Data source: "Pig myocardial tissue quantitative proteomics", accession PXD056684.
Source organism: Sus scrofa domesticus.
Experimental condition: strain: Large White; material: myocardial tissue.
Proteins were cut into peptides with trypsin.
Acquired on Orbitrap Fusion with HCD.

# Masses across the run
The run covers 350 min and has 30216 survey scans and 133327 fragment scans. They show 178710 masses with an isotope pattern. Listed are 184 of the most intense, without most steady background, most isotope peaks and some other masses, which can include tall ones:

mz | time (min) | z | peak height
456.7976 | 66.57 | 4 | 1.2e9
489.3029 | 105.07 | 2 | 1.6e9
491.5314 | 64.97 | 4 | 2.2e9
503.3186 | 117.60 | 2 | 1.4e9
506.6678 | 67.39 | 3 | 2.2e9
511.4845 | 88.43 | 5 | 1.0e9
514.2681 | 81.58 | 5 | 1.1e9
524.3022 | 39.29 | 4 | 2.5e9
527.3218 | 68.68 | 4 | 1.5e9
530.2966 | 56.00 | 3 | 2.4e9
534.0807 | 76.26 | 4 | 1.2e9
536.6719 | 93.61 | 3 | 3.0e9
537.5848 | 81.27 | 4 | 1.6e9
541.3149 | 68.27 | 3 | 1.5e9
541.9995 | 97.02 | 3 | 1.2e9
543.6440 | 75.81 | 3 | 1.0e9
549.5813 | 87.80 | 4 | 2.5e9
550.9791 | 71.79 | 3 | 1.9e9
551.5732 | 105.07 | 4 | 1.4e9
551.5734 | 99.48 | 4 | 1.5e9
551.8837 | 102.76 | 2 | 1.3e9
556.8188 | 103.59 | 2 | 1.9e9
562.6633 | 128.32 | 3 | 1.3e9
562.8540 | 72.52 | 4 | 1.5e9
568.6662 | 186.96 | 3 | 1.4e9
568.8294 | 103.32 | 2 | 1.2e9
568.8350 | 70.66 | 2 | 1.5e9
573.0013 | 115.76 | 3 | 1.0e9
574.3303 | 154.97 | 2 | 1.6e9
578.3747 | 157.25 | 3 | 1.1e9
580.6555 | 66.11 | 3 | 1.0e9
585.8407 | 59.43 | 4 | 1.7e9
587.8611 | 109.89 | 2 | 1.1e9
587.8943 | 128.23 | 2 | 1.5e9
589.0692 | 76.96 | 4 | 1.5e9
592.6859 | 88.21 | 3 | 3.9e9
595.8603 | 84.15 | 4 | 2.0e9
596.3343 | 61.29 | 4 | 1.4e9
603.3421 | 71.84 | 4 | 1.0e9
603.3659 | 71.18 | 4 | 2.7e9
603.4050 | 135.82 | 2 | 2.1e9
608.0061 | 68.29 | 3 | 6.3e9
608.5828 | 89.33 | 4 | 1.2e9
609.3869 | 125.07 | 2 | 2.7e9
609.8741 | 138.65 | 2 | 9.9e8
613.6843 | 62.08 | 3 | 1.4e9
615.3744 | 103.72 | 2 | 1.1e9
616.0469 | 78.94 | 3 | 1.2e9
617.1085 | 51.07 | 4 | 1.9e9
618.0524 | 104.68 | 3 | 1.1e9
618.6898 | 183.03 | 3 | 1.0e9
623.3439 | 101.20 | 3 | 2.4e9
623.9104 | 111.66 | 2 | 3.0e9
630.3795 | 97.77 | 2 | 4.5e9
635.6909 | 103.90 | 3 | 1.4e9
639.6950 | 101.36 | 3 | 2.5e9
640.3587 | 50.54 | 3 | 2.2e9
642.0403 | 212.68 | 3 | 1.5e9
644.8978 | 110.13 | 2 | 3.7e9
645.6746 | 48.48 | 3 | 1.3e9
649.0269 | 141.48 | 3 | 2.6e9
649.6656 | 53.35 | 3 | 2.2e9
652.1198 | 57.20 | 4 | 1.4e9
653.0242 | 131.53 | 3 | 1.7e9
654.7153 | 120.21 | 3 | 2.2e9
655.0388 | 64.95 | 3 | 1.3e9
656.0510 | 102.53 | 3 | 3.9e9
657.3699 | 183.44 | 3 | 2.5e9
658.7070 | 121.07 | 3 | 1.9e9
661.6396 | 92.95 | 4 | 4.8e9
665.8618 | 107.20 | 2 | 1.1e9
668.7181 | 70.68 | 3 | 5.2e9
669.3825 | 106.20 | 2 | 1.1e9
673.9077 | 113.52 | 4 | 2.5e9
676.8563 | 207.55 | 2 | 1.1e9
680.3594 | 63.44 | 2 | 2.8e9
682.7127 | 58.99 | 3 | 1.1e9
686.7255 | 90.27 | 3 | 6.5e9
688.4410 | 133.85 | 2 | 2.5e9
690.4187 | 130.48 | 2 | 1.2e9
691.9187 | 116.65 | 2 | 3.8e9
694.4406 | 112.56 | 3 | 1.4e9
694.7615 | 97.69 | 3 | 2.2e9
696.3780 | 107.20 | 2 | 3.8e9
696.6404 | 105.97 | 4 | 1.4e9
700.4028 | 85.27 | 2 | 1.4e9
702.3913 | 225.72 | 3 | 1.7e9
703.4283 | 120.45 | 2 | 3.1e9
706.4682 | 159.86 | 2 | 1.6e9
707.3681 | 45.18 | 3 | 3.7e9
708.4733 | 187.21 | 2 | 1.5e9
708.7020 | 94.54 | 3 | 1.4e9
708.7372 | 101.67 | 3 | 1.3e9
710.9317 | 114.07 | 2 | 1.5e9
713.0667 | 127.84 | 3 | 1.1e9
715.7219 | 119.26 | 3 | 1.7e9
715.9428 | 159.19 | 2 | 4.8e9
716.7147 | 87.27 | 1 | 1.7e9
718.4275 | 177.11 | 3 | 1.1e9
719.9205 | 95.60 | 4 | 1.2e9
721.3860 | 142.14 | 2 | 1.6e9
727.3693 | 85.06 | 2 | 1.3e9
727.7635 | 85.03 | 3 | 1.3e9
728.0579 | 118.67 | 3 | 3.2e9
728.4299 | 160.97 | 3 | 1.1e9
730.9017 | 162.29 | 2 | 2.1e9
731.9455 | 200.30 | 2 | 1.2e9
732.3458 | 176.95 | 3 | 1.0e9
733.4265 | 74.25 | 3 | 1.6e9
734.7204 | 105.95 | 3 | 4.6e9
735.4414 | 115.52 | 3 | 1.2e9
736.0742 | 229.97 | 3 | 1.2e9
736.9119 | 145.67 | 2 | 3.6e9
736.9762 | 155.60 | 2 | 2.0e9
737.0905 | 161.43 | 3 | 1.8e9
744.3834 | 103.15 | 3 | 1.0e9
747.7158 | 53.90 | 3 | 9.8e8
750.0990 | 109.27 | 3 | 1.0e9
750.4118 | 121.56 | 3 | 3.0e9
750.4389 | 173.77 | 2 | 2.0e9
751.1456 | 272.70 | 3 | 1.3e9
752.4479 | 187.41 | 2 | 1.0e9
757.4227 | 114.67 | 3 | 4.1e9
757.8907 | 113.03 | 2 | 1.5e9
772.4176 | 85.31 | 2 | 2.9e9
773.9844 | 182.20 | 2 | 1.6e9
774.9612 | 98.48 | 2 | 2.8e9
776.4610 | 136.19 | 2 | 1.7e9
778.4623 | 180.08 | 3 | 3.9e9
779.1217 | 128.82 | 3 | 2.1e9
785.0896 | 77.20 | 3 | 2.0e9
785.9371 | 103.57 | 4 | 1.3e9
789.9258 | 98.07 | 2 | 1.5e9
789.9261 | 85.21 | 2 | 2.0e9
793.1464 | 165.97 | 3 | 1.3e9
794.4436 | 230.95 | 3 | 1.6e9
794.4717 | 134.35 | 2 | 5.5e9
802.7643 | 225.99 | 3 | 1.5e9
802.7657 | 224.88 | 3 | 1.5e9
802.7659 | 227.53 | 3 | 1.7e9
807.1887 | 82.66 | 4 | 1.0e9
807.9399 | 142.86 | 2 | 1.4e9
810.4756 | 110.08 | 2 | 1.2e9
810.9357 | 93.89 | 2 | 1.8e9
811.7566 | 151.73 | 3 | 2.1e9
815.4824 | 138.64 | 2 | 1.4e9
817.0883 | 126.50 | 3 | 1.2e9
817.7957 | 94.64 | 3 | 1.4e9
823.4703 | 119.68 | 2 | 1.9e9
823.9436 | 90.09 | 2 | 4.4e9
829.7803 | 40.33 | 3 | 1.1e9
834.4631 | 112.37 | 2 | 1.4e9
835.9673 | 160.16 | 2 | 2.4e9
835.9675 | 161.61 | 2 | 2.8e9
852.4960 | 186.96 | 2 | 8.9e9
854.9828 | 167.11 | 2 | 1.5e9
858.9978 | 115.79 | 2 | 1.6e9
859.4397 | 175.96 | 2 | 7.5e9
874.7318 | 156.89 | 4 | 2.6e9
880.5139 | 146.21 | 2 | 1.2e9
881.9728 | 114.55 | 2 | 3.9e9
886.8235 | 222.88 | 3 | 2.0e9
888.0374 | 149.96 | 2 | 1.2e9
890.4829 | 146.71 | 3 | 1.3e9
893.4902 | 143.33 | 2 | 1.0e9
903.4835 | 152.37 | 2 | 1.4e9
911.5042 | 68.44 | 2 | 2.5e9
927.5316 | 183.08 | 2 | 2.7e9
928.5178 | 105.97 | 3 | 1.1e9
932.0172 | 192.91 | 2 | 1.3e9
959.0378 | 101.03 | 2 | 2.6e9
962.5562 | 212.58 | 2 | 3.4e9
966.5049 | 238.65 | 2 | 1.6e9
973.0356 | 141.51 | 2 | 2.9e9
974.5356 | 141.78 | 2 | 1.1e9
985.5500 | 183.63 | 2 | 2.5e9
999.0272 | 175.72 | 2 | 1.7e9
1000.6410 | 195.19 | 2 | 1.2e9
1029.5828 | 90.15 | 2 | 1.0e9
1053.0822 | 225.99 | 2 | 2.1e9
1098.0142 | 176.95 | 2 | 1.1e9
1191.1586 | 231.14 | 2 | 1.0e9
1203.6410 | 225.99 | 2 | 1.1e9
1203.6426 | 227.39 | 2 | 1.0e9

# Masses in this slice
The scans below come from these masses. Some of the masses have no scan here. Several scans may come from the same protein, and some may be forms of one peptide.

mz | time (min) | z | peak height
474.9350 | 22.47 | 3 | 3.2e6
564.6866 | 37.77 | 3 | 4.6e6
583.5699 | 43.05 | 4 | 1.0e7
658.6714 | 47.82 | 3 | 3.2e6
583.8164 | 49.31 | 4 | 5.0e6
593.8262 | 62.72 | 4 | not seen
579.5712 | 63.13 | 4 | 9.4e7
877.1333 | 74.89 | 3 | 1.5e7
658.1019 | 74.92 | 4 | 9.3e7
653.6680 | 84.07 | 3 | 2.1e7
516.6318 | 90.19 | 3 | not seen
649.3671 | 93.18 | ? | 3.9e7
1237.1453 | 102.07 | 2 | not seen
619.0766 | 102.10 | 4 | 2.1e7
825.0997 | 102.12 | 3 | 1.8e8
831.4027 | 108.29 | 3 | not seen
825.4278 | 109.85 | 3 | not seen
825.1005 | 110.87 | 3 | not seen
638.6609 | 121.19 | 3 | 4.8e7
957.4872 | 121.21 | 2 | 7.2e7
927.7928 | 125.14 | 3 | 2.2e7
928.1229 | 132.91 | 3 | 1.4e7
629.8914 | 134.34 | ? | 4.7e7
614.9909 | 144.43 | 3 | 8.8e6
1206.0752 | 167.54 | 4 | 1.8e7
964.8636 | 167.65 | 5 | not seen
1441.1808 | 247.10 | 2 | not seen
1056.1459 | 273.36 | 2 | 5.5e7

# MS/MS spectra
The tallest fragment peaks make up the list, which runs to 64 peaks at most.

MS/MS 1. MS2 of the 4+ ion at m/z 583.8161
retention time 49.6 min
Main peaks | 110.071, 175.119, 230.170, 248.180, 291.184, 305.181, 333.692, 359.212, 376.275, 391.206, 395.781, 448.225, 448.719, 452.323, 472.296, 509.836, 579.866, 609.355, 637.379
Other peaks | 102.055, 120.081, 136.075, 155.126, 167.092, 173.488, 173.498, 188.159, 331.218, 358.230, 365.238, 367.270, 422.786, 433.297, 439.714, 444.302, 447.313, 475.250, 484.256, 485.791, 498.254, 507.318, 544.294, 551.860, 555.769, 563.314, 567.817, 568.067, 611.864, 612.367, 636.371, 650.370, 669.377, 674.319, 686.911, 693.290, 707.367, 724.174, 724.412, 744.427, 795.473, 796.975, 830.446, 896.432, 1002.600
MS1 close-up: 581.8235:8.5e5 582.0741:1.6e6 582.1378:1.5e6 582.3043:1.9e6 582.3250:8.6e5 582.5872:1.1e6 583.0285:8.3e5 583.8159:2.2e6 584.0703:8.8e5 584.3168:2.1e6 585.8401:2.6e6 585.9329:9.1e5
Interpreted peaks:
y1 +K(+229.16)	376.275
y2++ +K(+229.16)	367.270
y3++ +G	395.781
y4++ +L	452.323
y5++ +D	509.836
y7++ +GM(+15.99)	611.864
y8++ +D	669.377
b1 +(+229.16)-E	359.212
b2 +I	472.296
b3 +H	609.355
b3++	305.181
b4++ +G	333.692
b5++ +N(+0.98)	391.206
b6 +D	896.432
b6++	448.719
b7++ +V	498.254
b8++ +D	555.769
y7-CH4SO++	579.866
y8-CH4SO++	637.379
b6-H2O++	439.714
a1	331.218
a2	444.302
prec-CH4SO++++	567.817
Imm-E	102.055
Imm-H	110.071
whole tag	230.170
prec-CH4SO++++ iso1	568.067
y7++ iso1	612.367
Matches: {"(+229.16)-EIHGN(+0.98)DVDGM(+15.99)DLGK(+229.16)K(+229.16)": 0.98}

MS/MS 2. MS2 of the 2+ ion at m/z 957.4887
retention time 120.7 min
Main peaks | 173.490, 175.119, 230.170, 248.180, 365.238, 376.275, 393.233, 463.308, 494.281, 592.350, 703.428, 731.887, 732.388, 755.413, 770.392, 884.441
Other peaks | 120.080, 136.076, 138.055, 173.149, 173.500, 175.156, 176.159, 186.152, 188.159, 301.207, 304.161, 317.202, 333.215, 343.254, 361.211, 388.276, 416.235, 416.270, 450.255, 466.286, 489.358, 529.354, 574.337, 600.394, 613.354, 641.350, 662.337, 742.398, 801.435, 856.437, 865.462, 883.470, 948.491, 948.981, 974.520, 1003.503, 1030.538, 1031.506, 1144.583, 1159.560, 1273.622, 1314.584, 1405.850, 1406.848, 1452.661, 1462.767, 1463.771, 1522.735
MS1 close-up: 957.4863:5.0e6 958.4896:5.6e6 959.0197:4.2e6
Interpreted peaks:
y1 +K(+229.16)	376.275
y2 +S	463.308
y3 +E	592.350
y4 +Y	755.413
y5 +Q	883.470
y6 +F	1030.538
y7 +N	1144.583
y8 +E	1273.622
b1 +(+229.16)-Y	393.233
b2 +T	494.281
b3 +F	641.350
b4 +E	770.392
b5 +N	884.441
b6 +F	1031.506
b7 +Q	1159.560
y3-H2O	574.337
y5-H2O	865.462
a1	365.238
a2	466.286
a3	613.354
a4	742.398
a5	856.437
a6	1003.503
prec-H2O++	948.491
prec-NH3++	948.981
Imm-F	120.080
Imm-Y	136.076
whole tag	230.170
Matches: {"(+229.16)-YTFENFQYESK(+229.16)": 0.99}

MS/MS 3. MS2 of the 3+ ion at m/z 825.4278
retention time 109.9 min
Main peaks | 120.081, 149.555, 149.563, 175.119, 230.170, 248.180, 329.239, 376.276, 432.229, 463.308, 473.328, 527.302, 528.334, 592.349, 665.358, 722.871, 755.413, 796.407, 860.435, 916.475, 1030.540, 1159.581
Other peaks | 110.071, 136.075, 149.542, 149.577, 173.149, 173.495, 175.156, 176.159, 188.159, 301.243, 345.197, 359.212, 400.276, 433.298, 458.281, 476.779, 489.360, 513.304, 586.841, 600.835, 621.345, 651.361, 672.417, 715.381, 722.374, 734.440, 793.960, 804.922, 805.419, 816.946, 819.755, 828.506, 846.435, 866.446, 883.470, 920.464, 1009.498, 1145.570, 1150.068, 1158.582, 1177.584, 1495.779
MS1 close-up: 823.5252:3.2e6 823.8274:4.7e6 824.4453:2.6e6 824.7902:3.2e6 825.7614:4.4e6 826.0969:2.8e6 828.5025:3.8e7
Relative to scan 2, the neutral mass is about 560.30 Da heavier. The peaks in common include that scan's y1, y2, y3, y4, y5 and y6.
Interpreted peaks:
y1 +K(+229.16)	376.276
y2 +S	463.308
y3 +E	592.349
y4 +Y	755.413
y5 +Q	883.470
y6 +F	1030.540
y7 +N(+0.98)	1145.570
b2 +(+229.16)-SD	432.229
b4++ +K(+229.16)Y	476.779
b5++ +T	527.302
b6++ +F	600.835
b7++ +E	665.358
b8++ +N(+0.98)	722.871
b9++ +F	796.407
b10++ +Q	860.435
y5-NH3	866.446
prec-NH3+++	819.755
Imm-F	120.081
Imm-Y	136.075
whole tag	230.170
Matches: {"(+229.16)-SDK(+229.16)YTFEN(+0.98)FQYESK(+229.16)": 0.99}

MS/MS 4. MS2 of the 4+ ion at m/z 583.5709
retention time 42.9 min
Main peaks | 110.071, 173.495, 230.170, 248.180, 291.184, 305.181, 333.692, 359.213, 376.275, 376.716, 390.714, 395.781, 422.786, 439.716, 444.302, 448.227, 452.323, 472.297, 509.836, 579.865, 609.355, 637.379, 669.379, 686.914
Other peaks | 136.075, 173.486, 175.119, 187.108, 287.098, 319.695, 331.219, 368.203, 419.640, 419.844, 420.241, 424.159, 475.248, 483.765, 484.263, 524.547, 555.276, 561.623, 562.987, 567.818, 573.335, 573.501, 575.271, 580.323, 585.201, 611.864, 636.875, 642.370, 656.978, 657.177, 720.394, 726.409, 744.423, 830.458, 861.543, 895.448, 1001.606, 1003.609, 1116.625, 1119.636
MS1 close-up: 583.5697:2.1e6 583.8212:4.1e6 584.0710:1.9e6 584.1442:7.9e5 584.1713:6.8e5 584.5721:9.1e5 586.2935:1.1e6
Relative to scan 1, this peptide measures about 0.98 Da lighter. Recurring here: that scan's b3++, b4++, y1, y3++, y4++, y5++, y7++ and y8++. Moved by the same mass, divided by the ion's charge: scan 1's b5++ to 390.714, b6 to 895.448, b6++ to 448.227, b8++ to 555.276.
Interpreted peaks:
y1 +K(+229.16)	376.275
y3++ +GK(+229.16)	395.781
y4++ +L	452.323
y5++ +D	509.836
y7++ +GM(+15.99)	611.864
y8++ +D	669.379
b1 +(+229.16)-E	359.213
b2 +I	472.297
b3 +H	609.355
b3++	305.181
b4++ +G	333.692
b5++ +N	390.714
b6 +D	895.448
b6++	448.227
b8++ +VD	555.276
y7-CH4SO++	579.865
y8-CH4SO++	637.379
b6-NH3++	439.716
b9-NH3++	575.271
a1	331.219
a2	444.302
internal GND	287.098
internal HGND	424.159
Imm-H	110.071
whole tag	230.170
Matches: {"(+229.16)-EIHGNDVDGM(+15.99)DLGK(+229.16)K(+229.16)": 0.99}

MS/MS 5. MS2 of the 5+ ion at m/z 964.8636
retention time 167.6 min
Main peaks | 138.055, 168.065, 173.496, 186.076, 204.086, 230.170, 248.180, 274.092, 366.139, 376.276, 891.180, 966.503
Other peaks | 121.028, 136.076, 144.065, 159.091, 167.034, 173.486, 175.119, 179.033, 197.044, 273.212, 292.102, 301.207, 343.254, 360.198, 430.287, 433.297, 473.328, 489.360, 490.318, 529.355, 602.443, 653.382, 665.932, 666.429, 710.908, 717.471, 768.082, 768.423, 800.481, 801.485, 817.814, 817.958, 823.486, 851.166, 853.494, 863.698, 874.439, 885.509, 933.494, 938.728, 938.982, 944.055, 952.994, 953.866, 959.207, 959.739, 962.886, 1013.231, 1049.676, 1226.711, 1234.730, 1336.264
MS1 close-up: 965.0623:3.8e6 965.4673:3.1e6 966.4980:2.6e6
Interpreted peaks:
y1 +K(+229.16)	376.276
y2 +G	433.297
y3 +G	490.318
y4 +Y	653.382
y6 +SL	853.494
b1 +(+229.16)-L	343.254
b2 +S	430.287
b3 +V	529.355
b5 +YK(+229.16)	1049.676
b8++ +PLA	665.932
ox HexNAc fragment	138.055
ox HexNAc fragment	144.065
ox HexNAc-2H2O	168.065
ox HexNAc-H2O	186.076
ox HexNAc	204.086
ox NeuAc-H2O	274.092
ox NeuAc	292.102
ox HexHexNAc	366.139
Y0+++	823.486
Y1+++	891.180
Y0++	1234.730
Y1++	1336.264
Imm-Y	136.076
whole tag	230.170
b8++ iso1	666.429
Matches: {"(+229.16)-LSVYK(+229.16)PLAGNNSLYGGK(+229.16) with an N-glycan of about 2352 Da, composition not settled": 0.90}

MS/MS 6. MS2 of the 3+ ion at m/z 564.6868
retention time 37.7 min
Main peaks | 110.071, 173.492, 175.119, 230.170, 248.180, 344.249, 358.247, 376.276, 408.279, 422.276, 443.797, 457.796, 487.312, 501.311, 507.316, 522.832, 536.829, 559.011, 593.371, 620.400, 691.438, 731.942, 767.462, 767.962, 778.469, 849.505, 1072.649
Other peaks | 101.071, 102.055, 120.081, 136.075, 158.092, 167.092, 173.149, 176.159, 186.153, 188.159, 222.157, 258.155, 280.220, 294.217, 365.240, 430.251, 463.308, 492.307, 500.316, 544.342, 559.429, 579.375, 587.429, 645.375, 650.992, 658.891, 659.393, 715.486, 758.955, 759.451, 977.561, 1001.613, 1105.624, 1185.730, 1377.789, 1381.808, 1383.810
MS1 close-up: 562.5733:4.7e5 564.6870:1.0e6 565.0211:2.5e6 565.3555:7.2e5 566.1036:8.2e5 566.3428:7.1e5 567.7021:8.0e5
Interpreted peaks:
y1 +K(+229.16)	376.276
y2 +M	507.316
y3 +I	620.400
y4 +A	691.438
y5 +S	778.469
y6 +A	849.505
y7 +Q	977.561
y8 +Q	1105.624
b1 +(+229.16)-K(+229.16)	587.429
b1++	294.217
b2 +Q	715.486
b2++	358.247
b3++ +Q	422.276
b4++ +A	457.796
b5 +S	1001.613
b5++	501.311
b6 +A	1072.649
b6++	536.829
b7 +I	1185.730
b7++	593.371
b8++ +M	658.891
b5-H2O++	492.307
a1	559.429
prec-NH3+++	559.011
Imm-Q	101.071
whole tag	230.170
Matches: {"(+229.16)-K(+229.16)QQASAIMK(+229.16)": 0.99}

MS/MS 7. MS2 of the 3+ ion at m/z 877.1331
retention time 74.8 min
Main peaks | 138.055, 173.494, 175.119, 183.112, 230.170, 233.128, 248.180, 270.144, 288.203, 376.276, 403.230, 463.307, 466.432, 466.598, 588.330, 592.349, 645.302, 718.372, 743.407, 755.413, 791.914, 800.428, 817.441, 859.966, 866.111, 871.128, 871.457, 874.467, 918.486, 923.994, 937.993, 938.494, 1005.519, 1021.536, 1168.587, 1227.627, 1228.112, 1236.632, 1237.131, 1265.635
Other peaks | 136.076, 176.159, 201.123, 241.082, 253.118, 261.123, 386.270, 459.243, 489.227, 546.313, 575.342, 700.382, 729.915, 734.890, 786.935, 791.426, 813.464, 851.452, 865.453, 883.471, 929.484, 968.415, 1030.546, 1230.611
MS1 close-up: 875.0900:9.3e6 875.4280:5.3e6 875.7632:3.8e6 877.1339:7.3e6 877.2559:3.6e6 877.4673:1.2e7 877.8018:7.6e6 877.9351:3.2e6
Against scan 2, the neutral mass is about 715.41 Da heavier. Shared peaks include scan 2's y1, y2, y3, y4, y5 and y6.
Interpreted peaks:
y1 +K(+229.16)	376.276
y2 +S	463.307
y3 +E	592.349
y4 +Y	755.413
y5 +Q	883.471
y6 +F	1030.546
y12++	1021.536
b1 +(+229.16)-R	386.270
b3 +SD	588.330
b8++	743.407
b9++ +N	800.428
b11++ +FQ	937.993
y5-H2O	865.453
b5-NH3++	546.313
b8-NH3++	734.890
b9-H2O++	791.426
b9-NH3++	791.914
b11-NH3++	929.484
prec-H2O+++	871.128
prec-NH3+++	871.457
Imm-Y	136.076
whole tag	230.170
b11++ iso1	938.494
Matches: {"(+229.16)-RSDK(+229.16)YTFENFQYESK(+229.16)": 0.99}

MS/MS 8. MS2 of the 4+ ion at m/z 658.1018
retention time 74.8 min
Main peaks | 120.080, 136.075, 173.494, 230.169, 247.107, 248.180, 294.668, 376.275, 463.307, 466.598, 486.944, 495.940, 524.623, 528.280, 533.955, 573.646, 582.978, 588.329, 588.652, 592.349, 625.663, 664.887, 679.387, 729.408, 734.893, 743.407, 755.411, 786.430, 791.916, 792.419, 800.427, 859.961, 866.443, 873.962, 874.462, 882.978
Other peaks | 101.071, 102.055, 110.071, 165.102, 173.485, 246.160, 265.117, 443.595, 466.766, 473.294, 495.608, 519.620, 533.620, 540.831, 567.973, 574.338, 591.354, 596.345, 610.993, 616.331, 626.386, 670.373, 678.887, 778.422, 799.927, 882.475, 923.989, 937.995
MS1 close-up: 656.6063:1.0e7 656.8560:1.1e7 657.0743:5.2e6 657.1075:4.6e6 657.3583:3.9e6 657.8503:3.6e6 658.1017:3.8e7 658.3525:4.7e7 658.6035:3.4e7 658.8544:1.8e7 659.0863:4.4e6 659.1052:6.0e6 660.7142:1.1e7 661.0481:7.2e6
Same neutral mass as scan 7, in a different charge state and at about the same time. Recurring here: that scan's b3, b8++, b9++, b11++, y1, y2, y3 and y4.
Interpreted peaks:
y1 +K(+229.16)	376.275
y2 +S	463.307
y3 +E	592.349
y4 +Y	755.411
b3 +(+229.16)-RSD	588.329
b3++	294.668
b7++	678.887
b8++ +E	743.407
b8+++	495.940
b9++ +N	800.427
b9+++	533.955
b10++ +F	873.962
b10+++	582.978
b11++ +Q	937.995
b11+++	625.663
y3-H2O	574.338
y5-NH3	866.443
b6-H2O++	596.345
b7-NH3++	670.373
b8-NH3++	734.893
b9-NH3++	791.916
internal YT-H2O	247.107
internal YT	265.117
internal DK(+229.16)	473.294
Imm-Q	101.071
Imm-E	102.055
Imm-F	120.080
Imm-Y	136.075
whole tag	230.169
b7++ iso1	679.387
b9-NH3++ iso1	792.419
b10++ iso1	874.462
Matches: {"(+229.16)-RSDK(+229.16)YTFENFQYESK(+229.16)": 0.99}

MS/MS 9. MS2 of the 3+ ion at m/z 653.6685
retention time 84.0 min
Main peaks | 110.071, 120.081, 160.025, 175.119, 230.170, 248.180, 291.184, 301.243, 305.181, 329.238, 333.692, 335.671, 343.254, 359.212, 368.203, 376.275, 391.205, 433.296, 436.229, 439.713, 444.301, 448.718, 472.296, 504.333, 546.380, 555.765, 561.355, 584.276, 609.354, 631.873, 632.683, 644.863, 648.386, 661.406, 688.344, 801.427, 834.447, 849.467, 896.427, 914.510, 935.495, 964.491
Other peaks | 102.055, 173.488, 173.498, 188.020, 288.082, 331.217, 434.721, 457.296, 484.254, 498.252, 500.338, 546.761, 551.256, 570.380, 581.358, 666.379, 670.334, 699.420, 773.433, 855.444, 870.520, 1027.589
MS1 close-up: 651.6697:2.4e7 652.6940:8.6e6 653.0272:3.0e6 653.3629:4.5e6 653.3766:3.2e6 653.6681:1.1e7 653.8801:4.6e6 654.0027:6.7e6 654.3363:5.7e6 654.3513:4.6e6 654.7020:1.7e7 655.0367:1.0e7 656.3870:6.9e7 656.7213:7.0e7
Against scan 1, this peptide measures about 373.25 Da lighter. The peaks in common include that scan's b3++, b4++, b5++, b6, b6++, b7++, b8++ and y1.
Interpreted peaks:
y1 +K(+229.16)	376.275
y2 +G	433.296
y3 +L	546.380
y4 +D	661.406
y6 +GM	849.467
y7 +D	964.491
b1 +(+229.16)-E	359.212
b2 +I	472.296
b3 +H	609.354
b3++	305.181
b4 +G	666.379
b4++	333.692
b5++ +N(+0.98)	391.205
b6 +D	896.427
b6++	448.718
b7++ +V	498.252
b8++ +D	555.765
b9++ +G	584.276
b6-H2O++	439.713
b8-H2O++	546.761
a1	331.217
a2	444.301
a3	581.358
internal GN(+0.98)D	288.082
Imm-E	102.055
Imm-H	110.071
whole tag	230.170
Matches: {"(+229.16)-EIHGN(+0.98)DVDGMDLGK(+229.16)": 0.99}

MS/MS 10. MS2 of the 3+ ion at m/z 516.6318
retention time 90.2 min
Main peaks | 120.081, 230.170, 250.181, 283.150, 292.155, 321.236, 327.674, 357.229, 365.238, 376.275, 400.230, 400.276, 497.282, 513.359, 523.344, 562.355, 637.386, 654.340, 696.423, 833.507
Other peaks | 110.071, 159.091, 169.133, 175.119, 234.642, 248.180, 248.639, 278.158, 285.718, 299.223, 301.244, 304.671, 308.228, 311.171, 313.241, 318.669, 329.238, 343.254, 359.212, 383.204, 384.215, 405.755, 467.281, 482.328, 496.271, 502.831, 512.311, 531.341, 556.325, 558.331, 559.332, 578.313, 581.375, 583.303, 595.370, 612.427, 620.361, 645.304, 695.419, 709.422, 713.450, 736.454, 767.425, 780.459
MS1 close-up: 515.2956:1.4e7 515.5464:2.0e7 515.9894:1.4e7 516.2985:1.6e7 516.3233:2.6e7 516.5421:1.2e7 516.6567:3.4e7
Interpreted peaks:
y1 +K(+229.16)	376.275
y2 +W	562.355
y3 +F	709.422
y4 +A	780.459
b1 +(+229.16)-E	359.212
b2 +H	496.271
b2++	248.639
b3 +S	583.303
b3++	292.155
b4 +A	654.340
b4++	327.674
b5 +L	767.425
b5++	384.215
b3-H2O++	283.150
b4-H2O++	318.669
Imm-H	110.071
Imm-F	120.081
Imm-W	159.091
whole tag	230.170
Matches: {"(+229.16)-EHSALAFWK(+229.16) as its M+1 isotope": 0.99}

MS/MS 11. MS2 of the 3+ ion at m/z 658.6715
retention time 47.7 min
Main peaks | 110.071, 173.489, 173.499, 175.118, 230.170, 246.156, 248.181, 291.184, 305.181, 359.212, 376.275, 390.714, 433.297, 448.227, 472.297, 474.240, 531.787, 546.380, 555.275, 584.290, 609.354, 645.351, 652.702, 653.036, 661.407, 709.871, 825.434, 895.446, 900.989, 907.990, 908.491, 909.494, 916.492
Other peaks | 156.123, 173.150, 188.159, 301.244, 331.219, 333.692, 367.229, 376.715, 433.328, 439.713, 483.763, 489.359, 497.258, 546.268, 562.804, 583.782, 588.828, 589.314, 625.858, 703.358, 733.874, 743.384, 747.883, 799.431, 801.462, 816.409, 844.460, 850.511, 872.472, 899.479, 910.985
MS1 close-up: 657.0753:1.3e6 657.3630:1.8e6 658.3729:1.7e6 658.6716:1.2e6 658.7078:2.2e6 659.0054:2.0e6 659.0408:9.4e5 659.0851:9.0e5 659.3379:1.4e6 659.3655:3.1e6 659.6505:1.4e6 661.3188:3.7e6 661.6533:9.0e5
Against scan 4, this peptide measures about 357.26 Da lighter. The peaks in common include scan 4's b3, b3++, b4++, b5++, b6, b6++, b8++ and y1.
Interpreted peaks:
y1 +K(+229.16)	376.275
y2 +G	433.297
y3 +L	546.380
y4 +D	661.407
b1 +(+229.16)-E	359.212
b2 +I	472.297
b3 +H	609.354
b3++	305.181
b4++ +G	333.692
b5++ +N	390.714
b6 +D	895.446
b6++	448.227
b8++ +VD	555.275
b9++ +G	583.782
y6-CH4SO	801.462
y7-CH4SO	916.492
b6-NH3++	439.713
b8-H2O++	546.268
a1	331.219
Imm-H	110.071
whole tag	230.170
Matches: {"(+229.16)-EIHGNDVDGM(+15.99)DLGK(+229.16)": 0.99}

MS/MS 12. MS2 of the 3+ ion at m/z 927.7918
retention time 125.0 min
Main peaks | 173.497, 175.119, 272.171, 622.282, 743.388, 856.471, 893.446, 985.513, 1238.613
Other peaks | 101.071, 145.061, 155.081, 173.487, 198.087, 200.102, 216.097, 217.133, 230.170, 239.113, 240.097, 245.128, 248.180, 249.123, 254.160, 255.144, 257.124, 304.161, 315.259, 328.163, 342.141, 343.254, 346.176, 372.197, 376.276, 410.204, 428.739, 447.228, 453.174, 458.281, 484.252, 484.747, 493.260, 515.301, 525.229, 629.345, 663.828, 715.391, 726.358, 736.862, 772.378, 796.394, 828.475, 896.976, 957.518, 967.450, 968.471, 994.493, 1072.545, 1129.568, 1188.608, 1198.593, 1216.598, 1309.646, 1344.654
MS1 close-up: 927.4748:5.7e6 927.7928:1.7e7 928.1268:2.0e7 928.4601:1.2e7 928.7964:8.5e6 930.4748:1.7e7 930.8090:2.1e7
Interpreted peaks:
y1 +R	175.119
y2 +P	272.171
y4 +PD	484.252
y7 +PNT	796.394
y8 +P	893.446
y8++	447.228
y9 +T	994.493
y11 +PF	1238.613
y12 +A	1309.646
b1 +(+229.16)-L	343.254
b2 +D	458.281
b3 +G	515.301
b4 +N	629.345
b5 +N	743.388
b6 +L	856.471
b7 +E	985.513
b8 +S	1072.545
b9 +G	1129.568
b10 +S	1216.598
b11 +Q	1344.654
y2-H2O	254.160
y2-NH3	255.144
b5-NH3	726.358
b10-H2O	1198.593
a1	315.259
a5	715.391
a6	828.475
a7	957.518
a10	1188.608
internal SG	145.061
internal SQ-H2O	198.087
internal QA	200.102
internal SQ	216.097
internal PF-CO	217.133
internal PF	245.128
internal FT	249.123
internal QQ	257.124
internal QQA	328.163
internal PFT	346.176
internal TPPN	410.204
internal PNTPD	525.229
internal PPNTPD	622.282
Imm-Q	101.071
whole tag	230.170
Matches: {"(+229.16)-LDGNNLESGSQQAPFTPPNTPDPR": 0.99}

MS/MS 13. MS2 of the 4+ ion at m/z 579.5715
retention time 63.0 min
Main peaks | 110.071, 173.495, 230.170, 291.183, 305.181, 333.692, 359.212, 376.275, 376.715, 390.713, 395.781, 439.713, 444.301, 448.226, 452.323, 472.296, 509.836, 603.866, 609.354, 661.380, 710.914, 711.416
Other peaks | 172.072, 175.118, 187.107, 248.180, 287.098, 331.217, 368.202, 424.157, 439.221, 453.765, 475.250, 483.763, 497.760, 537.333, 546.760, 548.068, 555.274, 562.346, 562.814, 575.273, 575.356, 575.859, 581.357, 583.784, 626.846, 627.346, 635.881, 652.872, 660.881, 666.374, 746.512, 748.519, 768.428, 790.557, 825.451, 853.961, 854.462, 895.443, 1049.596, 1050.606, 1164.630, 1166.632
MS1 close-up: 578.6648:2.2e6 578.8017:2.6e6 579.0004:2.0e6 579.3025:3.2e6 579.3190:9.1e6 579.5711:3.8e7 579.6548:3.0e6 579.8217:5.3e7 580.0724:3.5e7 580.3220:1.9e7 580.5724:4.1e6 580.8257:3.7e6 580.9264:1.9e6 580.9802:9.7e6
Against scan 4, this peptide measures about 16.00 Da lighter. The peaks in common include that scan's b5++, b6, b6++, b8++, y1, y3++, y4++ and y5++. Moved by the same mass, divided by the ion's charge: scan 4's y7++ to 603.866, y8++ to 661.380.
Interpreted peaks:
y1 +K(+229.16)	376.275
y3 +GK(+229.16)	790.557
y3++	395.781
y4++ +L	452.323
y5++ +D	509.836
y6++ +M	575.356
y7++ +G	603.866
y8++ +D	661.380
y9++ +V	710.914
y10++ +D	768.428
y11++ +N	825.451
y12++ +G	853.961
b1 +(+229.16)-E	359.212
b2 +I	472.296
b3 +H	609.354
b3++	305.181
b4 +G	666.374
b4++	333.692
b5++ +N	390.713
b6 +D	895.443
b6++	448.226
b7++ +V	497.760
b8++ +D	555.274
b9++ +G	583.784
y8-NH3++	652.872
b6-H2O++	439.221
b6-NH3++	439.713
b8-NH3++	546.760
b9-NH3++	575.273
a1	331.217
a2	444.301
a3	581.357
internal GN	172.072
internal GND	287.098
internal HGND	424.157
Imm-H	110.071
whole tag	230.170
y6++ iso1	575.859
y9++ iso1	711.416
y12++ iso1	854.462
Matches: {"(+229.16)-EIHGNDVDGMDLGK(+229.16)K(+229.16)": 0.99}

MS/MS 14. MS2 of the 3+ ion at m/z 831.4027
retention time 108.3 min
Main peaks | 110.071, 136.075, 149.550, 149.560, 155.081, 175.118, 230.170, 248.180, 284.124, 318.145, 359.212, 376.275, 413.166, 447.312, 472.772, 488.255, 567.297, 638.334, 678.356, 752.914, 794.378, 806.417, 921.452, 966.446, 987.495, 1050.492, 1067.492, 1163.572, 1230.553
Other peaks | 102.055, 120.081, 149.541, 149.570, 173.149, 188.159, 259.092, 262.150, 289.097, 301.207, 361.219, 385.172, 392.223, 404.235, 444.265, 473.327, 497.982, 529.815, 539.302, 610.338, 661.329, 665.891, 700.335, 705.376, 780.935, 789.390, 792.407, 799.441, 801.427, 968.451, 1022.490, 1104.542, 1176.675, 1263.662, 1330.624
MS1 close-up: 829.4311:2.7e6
Interpreted peaks:
y1 +R	175.118
y2 +S	262.150
y3 +V	361.219
y6 +PGY	678.356
y7 +Q	806.417
y8 +C(+57.02)	966.446
y9 +T	1067.492
y10 +Y	1230.553
b2 +(+229.16)-SS	404.235
b3 +Y	567.297
b4 +A	638.334
b6 +PG	792.407
b7 +E	921.452
b8 +E	1050.492
b9 +I	1163.572
y6-NH3	661.329
y7-NH3	789.390
a3	539.302
a4	610.338
internal PG	155.081
internal EE	259.092
internal PGE	284.124
internal C(+57.02)Q	289.097
internal PGY	318.145
internal PGEE	413.166
Imm-E	102.055
Imm-Y	136.075
whole tag	230.170
Matches: {"(+229.16)-SSYAPGEEIVYTC(+57.02)QPGYVSR": 0.99}

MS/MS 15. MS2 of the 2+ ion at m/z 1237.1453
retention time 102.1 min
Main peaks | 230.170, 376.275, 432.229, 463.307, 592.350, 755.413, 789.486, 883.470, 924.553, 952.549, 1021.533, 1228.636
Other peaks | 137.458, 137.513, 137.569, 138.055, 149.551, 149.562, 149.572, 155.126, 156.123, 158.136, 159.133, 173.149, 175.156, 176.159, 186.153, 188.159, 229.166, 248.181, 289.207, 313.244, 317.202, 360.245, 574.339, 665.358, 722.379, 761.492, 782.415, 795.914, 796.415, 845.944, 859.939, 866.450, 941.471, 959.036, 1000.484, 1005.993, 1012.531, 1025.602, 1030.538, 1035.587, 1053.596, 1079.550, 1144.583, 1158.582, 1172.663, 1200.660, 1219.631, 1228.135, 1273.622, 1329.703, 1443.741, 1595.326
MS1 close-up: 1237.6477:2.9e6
Against scan 3, this peptide measures about 0.99 Da lighter. Shared peaks include scan 3's b2, b7++, y1, y2, y3, y4, y5 and y6. Moved by the same mass, divided by the ion's charge: scan 3's b8++ to 722.379, b9++ to 795.914, b10++ to 859.939, y7 to 1144.583.
Interpreted peaks:
y1 +K(+229.16)	376.275
y2 +S	463.307
y3 +E	592.350
y4 +Y	755.413
y5 +Q	883.470
y6 +F	1030.538
y7 +N	1144.583
y8 +E	1273.622
y12++	1021.533
b1 +(+229.16)-S	317.202
b2 +D	432.229
b3 +K(+229.16)	789.486
b4 +Y	952.549
b5 +T	1053.596
b6 +F	1200.660
b7 +E	1329.703
b7++	665.358
b8 +N	1443.741
b8++	722.379
b9++ +F	795.914
b10++ +Q	859.939
b11++ +Y	941.471
b12++ +E	1005.993
y3-H2O	574.339
y5-NH3	866.450
y6-H2O	1012.531
b5-H2O	1035.587
a1	289.207
a3	761.492
a4	924.553
a5	1025.602
a6	1172.663
prec-H2O++	1228.135
prec-NH3++	1228.636
whole tag	230.170
b9++ iso1	796.415
Matches: {"(+229.16)-SDK(+229.16)YTFENFQYESK(+229.16)": 0.99}

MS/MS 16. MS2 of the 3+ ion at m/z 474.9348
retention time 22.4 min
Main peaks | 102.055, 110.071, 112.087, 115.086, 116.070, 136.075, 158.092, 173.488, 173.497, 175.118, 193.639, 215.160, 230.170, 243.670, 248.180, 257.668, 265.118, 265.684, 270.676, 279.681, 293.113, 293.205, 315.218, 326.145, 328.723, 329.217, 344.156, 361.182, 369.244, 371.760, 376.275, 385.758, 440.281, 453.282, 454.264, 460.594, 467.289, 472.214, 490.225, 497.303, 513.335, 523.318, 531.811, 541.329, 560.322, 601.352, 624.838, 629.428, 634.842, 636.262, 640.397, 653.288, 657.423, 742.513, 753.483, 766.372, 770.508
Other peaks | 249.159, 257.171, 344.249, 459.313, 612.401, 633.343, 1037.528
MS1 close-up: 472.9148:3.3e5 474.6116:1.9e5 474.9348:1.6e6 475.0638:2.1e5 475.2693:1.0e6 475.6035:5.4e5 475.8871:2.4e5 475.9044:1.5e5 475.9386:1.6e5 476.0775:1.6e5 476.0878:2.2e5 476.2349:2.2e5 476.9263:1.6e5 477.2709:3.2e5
Interpreted peaks:
y1 +R	175.118
y3 +GE	361.182
y4 +E	490.225
y5 +Y	653.288
y6 +I	766.372
y9 +ATV	1037.528
b1++ +(+229.16)-R	193.639
b3++ +AT	279.681
b4 +V	657.423
b4++	329.217
b5 +I	770.508
b5++	385.758
b6++ +Y	467.289
b7++ +E	531.811
b8++ +G	560.322
b9++ +E	624.838
y1-NH3	158.092
y3-NH3	344.156
y4-H2O	472.214
y5-NH3	636.262
b2-NH3	440.281
b3-NH3	541.329
b3-H2O++	270.676
b4-NH3	640.397
b5-NH3	753.483
a4	629.428
a5	742.513
internal YE-CO	265.118
internal YE	293.113
Imm-E	102.055
Imm-R-NH3	112.087
Imm-Y	136.075
whole tag	230.170
Matches: {"(+229.16)-RATVIYEGER": 0.99}

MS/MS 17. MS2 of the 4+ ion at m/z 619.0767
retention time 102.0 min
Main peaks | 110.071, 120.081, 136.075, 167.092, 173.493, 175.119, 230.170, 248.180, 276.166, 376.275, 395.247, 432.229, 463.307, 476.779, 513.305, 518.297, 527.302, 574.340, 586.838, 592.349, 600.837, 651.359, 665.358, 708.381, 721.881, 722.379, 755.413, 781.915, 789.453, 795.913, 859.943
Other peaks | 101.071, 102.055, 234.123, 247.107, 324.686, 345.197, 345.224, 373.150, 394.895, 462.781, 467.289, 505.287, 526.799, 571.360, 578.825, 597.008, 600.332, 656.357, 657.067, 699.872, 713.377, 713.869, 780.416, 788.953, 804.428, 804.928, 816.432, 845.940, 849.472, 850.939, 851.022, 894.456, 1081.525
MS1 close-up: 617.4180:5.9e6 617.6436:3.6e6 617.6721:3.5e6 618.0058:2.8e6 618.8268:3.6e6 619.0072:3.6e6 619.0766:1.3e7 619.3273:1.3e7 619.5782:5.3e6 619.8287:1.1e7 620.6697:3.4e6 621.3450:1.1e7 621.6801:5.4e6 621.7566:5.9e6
Same neutral mass as scan 15, at another charge and at about the same time. Recurring here: scan 15's b7++, b8++, b9++, b10++, y1, y2, y3 and y4.
Interpreted peaks:
y1 +K(+229.16)	376.275
y2 +S	463.307
y3 +E	592.349
y4 +Y	755.413
b2 +(+229.16)-SD	432.229
b3++ +K(+229.16)	395.247
b4++ +Y	476.779
b5++ +T	527.302
b6++ +F	600.837
b7++ +E	665.358
b8++ +N	722.379
b9++ +F	795.913
b10++ +Q	859.943
y3-H2O	574.340
b5-H2O++	518.297
b7-H2O++	656.357
b8-H2O++	713.377
b8-NH3++	713.869
b10-H2O++	850.939
Imm-Q	101.071
Imm-E	102.055
Imm-F	120.081
Imm-Y	136.075
whole tag	230.170
Matches: {"(+229.16)-SDK(+229.16)YTFENFQYESK(+229.16)": 0.99}

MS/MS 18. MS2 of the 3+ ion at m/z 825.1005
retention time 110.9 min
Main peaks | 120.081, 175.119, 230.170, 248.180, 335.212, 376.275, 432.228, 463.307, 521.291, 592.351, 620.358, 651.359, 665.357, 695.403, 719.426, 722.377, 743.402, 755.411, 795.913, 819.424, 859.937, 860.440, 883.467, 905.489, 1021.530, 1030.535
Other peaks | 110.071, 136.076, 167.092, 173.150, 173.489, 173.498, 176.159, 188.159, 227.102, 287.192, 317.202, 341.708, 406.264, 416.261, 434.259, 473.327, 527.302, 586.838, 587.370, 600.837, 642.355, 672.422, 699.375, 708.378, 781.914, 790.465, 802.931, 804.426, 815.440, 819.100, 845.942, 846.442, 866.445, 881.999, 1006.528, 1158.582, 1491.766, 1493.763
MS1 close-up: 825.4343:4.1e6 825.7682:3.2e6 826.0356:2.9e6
Same neutral mass as scan 17, at another charge, but 9 min later. Recurring here: scan 17's b7++, b8++, b9++, b10++, y1, y2, y3 and y4.
Interpreted peaks:
y1 +K(+229.16)	376.275
y2 +S	463.307
y3 +E	592.351
y4 +Y	755.411
y5 +Q	883.467
y6 +F	1030.535
y12++	1021.530
b1 +(+229.16)-S	317.202
b2 +D	432.228
b5++ +K(+229.16)YT	527.302
b6++ +F	600.837
b7++ +E	665.357
b8++ +N	722.377
b9++ +F	795.913
b10++ +Q	859.937
y5-NH3	866.445
prec-H2O+++	819.100
prec-NH3+++	819.424
Imm-F	120.081
Imm-Y	136.076
whole tag	230.170
b10++ iso1	860.440
Matches: {"(+229.16)-SDK(+229.16)YTFENFQYESK(+229.16)": 0.99}
Another precursor seems to contribute: (+229.16)-GFSVVADTPELQR, 2+, precursor 824.45. Ions: y1 175.119, y3 416.261, b2 434.259, b3 521.291, b4 620.358, y5 642.355, b5 719.426, y6 743.402, b6 790.465, b7 905.489

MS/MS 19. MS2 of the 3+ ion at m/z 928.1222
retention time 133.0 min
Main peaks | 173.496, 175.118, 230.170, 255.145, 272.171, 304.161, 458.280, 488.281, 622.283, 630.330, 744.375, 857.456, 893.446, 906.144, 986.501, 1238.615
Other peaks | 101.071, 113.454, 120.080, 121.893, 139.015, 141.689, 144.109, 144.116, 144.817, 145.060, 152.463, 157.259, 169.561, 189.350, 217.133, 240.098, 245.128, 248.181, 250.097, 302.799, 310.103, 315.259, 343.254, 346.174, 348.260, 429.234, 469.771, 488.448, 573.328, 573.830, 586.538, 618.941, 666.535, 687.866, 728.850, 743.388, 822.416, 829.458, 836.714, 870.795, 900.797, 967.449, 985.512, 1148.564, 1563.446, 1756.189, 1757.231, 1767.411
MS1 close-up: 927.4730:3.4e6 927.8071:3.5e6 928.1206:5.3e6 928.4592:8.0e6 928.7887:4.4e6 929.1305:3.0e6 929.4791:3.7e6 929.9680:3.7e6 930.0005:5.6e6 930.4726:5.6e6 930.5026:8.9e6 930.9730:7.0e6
Against scan 12, this peptide measures about 0.99 Da heavier. Shared peaks include scan 12's b1, b2, y1, y2, y8 and y11. Shifted by that mass: scan 12's b4 to 630.330, b5 to 744.375, b6 to 857.456, b7 to 986.501.
Interpreted peaks:
y1 +R	175.118
y2 +P	272.171
y8	893.446
y11 +PFT	1238.615
b1 +(+229.16)-L	343.254
b2 +D	458.280
b4 +GN(+0.98)	630.330
b5 +N	744.375
b6 +L	857.456
b7 +E	986.501
y2-NH3	255.145
a1	315.259
a6	829.458
internal PFT	346.174
internal PPNTPD	622.283
Imm-Q	101.071
Imm-F	120.080
whole tag	230.170
Matches: {"(+229.16)-LDGN(+0.98)NLESGSQQAPFTPPNTPDPR": 0.85}

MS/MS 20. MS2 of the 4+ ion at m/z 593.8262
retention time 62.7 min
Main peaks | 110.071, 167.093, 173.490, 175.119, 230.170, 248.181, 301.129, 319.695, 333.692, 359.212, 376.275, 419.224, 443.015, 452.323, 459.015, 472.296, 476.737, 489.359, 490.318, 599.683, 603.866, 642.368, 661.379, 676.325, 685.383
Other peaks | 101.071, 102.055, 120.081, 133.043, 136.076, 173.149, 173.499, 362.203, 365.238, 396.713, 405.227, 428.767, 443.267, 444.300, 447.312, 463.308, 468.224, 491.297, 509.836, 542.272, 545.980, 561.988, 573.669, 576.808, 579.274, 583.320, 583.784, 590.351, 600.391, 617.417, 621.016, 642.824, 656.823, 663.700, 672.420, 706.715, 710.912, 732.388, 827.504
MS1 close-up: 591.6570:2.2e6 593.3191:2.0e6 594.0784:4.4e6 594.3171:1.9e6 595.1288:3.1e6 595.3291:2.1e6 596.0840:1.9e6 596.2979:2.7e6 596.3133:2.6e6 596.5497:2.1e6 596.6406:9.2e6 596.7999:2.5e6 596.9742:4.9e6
Compared with scan 13, this peptide measures about 57.02 Da heavier. Shared peaks include that scan's b1, b2, y1, y4++, y5++, y7++, y8++ and y9++. Shifted by that mass, divided by the ion's charge: that scan's b3++ to 333.692, b4++ to 362.203, b5++ to 419.224, b6++ to 476.737, b8++ to 583.784.
Interpreted peaks:
y1 +K(+229.16)	376.275
y4++ +LGK(+229.16)	452.323
y5++ +D	509.836
y7++ +GM	603.866
y8++ +D	661.379
y9++ +V	710.912
b1 +(+229.16)-E	359.212
b2 +I	472.296
b3++ +H(+57.02)	333.692
b4++ +G	362.203
b5++ +N	419.224
b6++ +D	476.737
b8++ +VD	583.784
b6-NH3++	468.224
a2	444.300
Imm-E	102.055
Imm-H	110.071
whole tag	230.170
Matches: {"(+229.16)-EIH(+57.02)GNDVDGMDLGK(+229.16)K(+229.16)": 0.90}

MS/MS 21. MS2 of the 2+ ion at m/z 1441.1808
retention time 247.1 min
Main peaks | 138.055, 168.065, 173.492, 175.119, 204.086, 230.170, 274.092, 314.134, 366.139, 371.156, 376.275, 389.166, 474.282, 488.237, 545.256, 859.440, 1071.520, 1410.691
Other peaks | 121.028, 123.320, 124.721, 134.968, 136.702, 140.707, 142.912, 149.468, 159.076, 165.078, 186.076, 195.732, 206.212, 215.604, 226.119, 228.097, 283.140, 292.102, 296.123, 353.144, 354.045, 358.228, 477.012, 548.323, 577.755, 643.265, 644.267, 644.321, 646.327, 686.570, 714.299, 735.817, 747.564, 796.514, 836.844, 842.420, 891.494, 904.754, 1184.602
Interpreted peaks:
y1 +R	175.119
y3 +WL	474.282
y5 +GD	646.327
y7 +NV	859.440
y9 +PD	1071.520
y10 +I	1184.602
y12 +PE	1410.691
b4	389.166
b5 +V	488.237
b6 +G	545.256
b7 +V	644.321
y7-NH3	842.420
b3-H2O	314.134
b4-H2O	371.156
internal PAG	226.119
internal NPA	283.140
Matches: {"(+42.01)-TSTGVGVNPAGSSNEAPEIPDNVGDWLR": 0.90}

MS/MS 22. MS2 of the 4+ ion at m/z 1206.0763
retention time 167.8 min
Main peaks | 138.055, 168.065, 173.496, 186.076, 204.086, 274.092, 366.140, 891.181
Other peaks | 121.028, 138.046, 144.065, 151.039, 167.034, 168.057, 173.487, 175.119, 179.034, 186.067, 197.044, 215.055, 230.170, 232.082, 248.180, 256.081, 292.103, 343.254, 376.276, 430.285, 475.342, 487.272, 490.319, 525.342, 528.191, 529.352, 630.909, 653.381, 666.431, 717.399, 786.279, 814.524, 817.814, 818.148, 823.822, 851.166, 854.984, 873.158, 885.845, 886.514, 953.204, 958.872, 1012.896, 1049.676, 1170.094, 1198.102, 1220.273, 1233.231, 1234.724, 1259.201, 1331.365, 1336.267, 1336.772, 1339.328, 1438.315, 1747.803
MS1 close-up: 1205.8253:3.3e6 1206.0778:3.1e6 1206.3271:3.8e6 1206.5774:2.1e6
Interpreted peaks:
y1 +K(+229.16)	376.276
y3 +GG	490.319
y4 +Y	653.381
b1 +(+229.16)-L	343.254
b2 +S	430.285
b3 +V	529.352
b5 +YK(+229.16)	1049.676
b5++	525.342
ox HexNAc fragment	138.055
ox HexNAc fragment	144.065
ox HexNAc-2H2O	168.065
ox HexNAc-H2O	186.076
ox HexNAc	204.086
ox HexHexNAc	366.140
ox Hex2HexNAc	528.191
Y1+++	891.181
Y2+++	958.872
Y3+++	1012.896
Y0++	1234.724
Y1++	1336.267
whole tag	230.170
Y1++ iso1	1336.772
Matches: {"(+229.16)-LSVYK(+229.16)PLAGNNSLYGGK(+229.16) carrying about 2353 Da of N-glycan of unsettled composition": 0.90}

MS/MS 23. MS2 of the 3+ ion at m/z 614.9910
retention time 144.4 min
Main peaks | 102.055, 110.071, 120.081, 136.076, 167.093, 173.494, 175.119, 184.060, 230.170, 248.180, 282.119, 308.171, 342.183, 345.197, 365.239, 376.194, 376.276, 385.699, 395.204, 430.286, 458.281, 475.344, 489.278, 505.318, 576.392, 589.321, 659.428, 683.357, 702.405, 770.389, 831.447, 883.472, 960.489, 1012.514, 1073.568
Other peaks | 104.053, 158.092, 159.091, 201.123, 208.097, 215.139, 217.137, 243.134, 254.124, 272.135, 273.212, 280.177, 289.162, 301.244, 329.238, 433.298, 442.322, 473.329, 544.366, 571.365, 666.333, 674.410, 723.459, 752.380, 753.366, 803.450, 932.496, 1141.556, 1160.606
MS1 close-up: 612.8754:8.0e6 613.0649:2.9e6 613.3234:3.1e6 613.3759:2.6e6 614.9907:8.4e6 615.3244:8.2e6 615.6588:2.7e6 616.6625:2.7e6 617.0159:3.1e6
Interpreted peaks:
y1 +R	175.119
y2 +N	289.162
y3 +S	376.194
y4 +L	489.278
y5 +H(+57.02)	683.357
y5++	342.183
y6 +S	770.389
y6++	385.699
y7 +L	883.472
y8 +E	1012.514
y9 +E	1141.556
b1 +(+229.16)-D	345.197
b2 +I	458.281
b3 +M	589.321
b4 +L	702.405
b5 +E	831.447
b6 +E	960.489
b7 +L	1073.568
b8 +S	1160.606
y1-NH3	158.092
y2-NH3	272.135
y5-NH3	666.333
y6-H2O	752.380
y6-NH3	753.366
a2	430.286
a4	674.410
a5	803.450
a6	932.496
internal LS	201.123
internal LE-CO	215.139
internal LE	243.134
internal SH(+57.02)-CO	254.124
internal H(+57.02)L-CO	280.177
internal SH(+57.02)	282.119
internal H(+57.02)L	308.171
internal LSH(+57.02)	395.204
Imm-E	102.055
Imm-M	104.053
Imm-H	110.071
whole tag	230.170
Matches: {"(+229.16)-DIMLEELSH(+57.02)LSNR": 0.90}

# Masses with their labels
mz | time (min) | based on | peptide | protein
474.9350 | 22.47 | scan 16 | (+229.16)-RATVIYEGER | APOH
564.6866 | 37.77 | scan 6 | (+229.16)-K(+229.16)QQASAIMK(+229.16) | Myozenin 2 (A0A4X1V397)
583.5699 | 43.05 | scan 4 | (+229.16)-EIHGNDVDGM(+15.99)DLGK(+229.16)K(+229.16) | Myozenin 2 (A0A4X1V397)
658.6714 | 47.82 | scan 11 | (+229.16)-EIHGNDVDGM(+15.99)DLGK(+229.16) | Myozenin 2 (A0A4X1V397)
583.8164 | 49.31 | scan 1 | (+229.16)-EIHGN(+0.98)DVDGM(+15.99)DLGK(+229.16)K(+229.16) | Myozenin 2 (A0A4X1V397)
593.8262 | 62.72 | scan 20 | (+229.16)-EIH(+57.02)GNDVDGMDLGK(+229.16)K(+229.16) | Myozenin 2 (A0A4X1V397)
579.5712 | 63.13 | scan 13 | (+229.16)-EIHGNDVDGMDLGK(+229.16)K(+229.16) | Myozenin 2 (A0A4X1V397)
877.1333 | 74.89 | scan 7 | (+229.16)-RSDK(+229.16)YTFENFQYESK(+229.16) | Myozenin 2 (A0A4X1V397)
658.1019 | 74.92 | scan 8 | (+229.16)-RSDK(+229.16)YTFENFQYESK(+229.16) | Myozenin 2 (A0A4X1V397)
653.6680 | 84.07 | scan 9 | (+229.16)-EIHGN(+0.98)DVDGMDLGK(+229.16) | Myozenin 2 (A0A4X1V397)
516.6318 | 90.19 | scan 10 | (+229.16)-EHSALAFWK(+229.16) as its M+1 isotope | APOH
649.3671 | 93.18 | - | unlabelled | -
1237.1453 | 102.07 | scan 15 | (+229.16)-SDK(+229.16)YTFENFQYESK(+229.16) | Myozenin 2 (A0A4X1V397)
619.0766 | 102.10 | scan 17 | (+229.16)-SDK(+229.16)YTFENFQYESK(+229.16) | Myozenin 2 (A0A4X1V397)
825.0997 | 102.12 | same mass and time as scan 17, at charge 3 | (+229.16)-SDK(+229.16)YTFENFQYESK(+229.16) | Myozenin 2 (A0A4X1V397)
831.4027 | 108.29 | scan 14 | (+229.16)-SSYAPGEEIVYTC(+57.02)QPGYVSR | APOH
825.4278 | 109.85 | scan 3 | (+229.16)-SDK(+229.16)YTFEN(+0.98)FQYESK(+229.16) | Myozenin 2 (A0A4X1V397)
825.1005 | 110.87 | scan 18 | (+229.16)-SDK(+229.16)YTFENFQYESK(+229.16) | Myozenin 2 (A0A4X1V397)
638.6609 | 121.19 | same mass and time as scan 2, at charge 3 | (+229.16)-YTFENFQYESK(+229.16) | Myozenin 2 (A0A4X1V397)
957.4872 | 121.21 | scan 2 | (+229.16)-YTFENFQYESK(+229.16) | Myozenin 2 (A0A4X1V397)
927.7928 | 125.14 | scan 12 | (+229.16)-LDGNNLESGSQQAPFTPPNTPDPR | Myozenin 2 (A0A4X1V397)
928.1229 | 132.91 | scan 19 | (+229.16)-LDGN(+0.98)NLESGSQQAPFTPPNTPDPR | Myozenin 2 (A0A4X1V397)
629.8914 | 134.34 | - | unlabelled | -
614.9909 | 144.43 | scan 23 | (+229.16)-DIMLEELSH(+57.02)LSNR | Myozenin 2 (A0A4X1V397)
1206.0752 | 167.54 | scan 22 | (+229.16)-LSVYK(+229.16)PLAGNNSLYGGK(+229.16) carrying about 2353 Da of N-glycan of unsettled composition | APOH
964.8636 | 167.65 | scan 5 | (+229.16)-LSVYK(+229.16)PLAGNNSLYGGK(+229.16) plus an N-glycan near 2352 Da; its composition is open | APOH
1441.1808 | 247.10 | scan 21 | (+42.01)-TSTGVGVNPAGSSNEAPEIPDNVGDWLR | Mitochondrial import receptor subunit TOM6 homolog (A0A8D1QMK9)
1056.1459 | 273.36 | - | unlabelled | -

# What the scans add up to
- Scans 1, 2, 3, 4, 6, 7, 8, 9, 11, 12, 13, 15, 17, 18, 19, 20 and 23: 8 peptides of Myozenin 2 (A0A4X1V397). These scans cover residues 12-35, 41-53, 64-78 and 103-126 of its 275 residues.
- Scans 5, 10, 14, 16 and 22: 4 peptides of Beta-2-glycoprotein 1 (APOH, A0A8D1VIU0). These scans cover residues 39-58, 153-169, 270-279 and 328-336 of its 345 residues.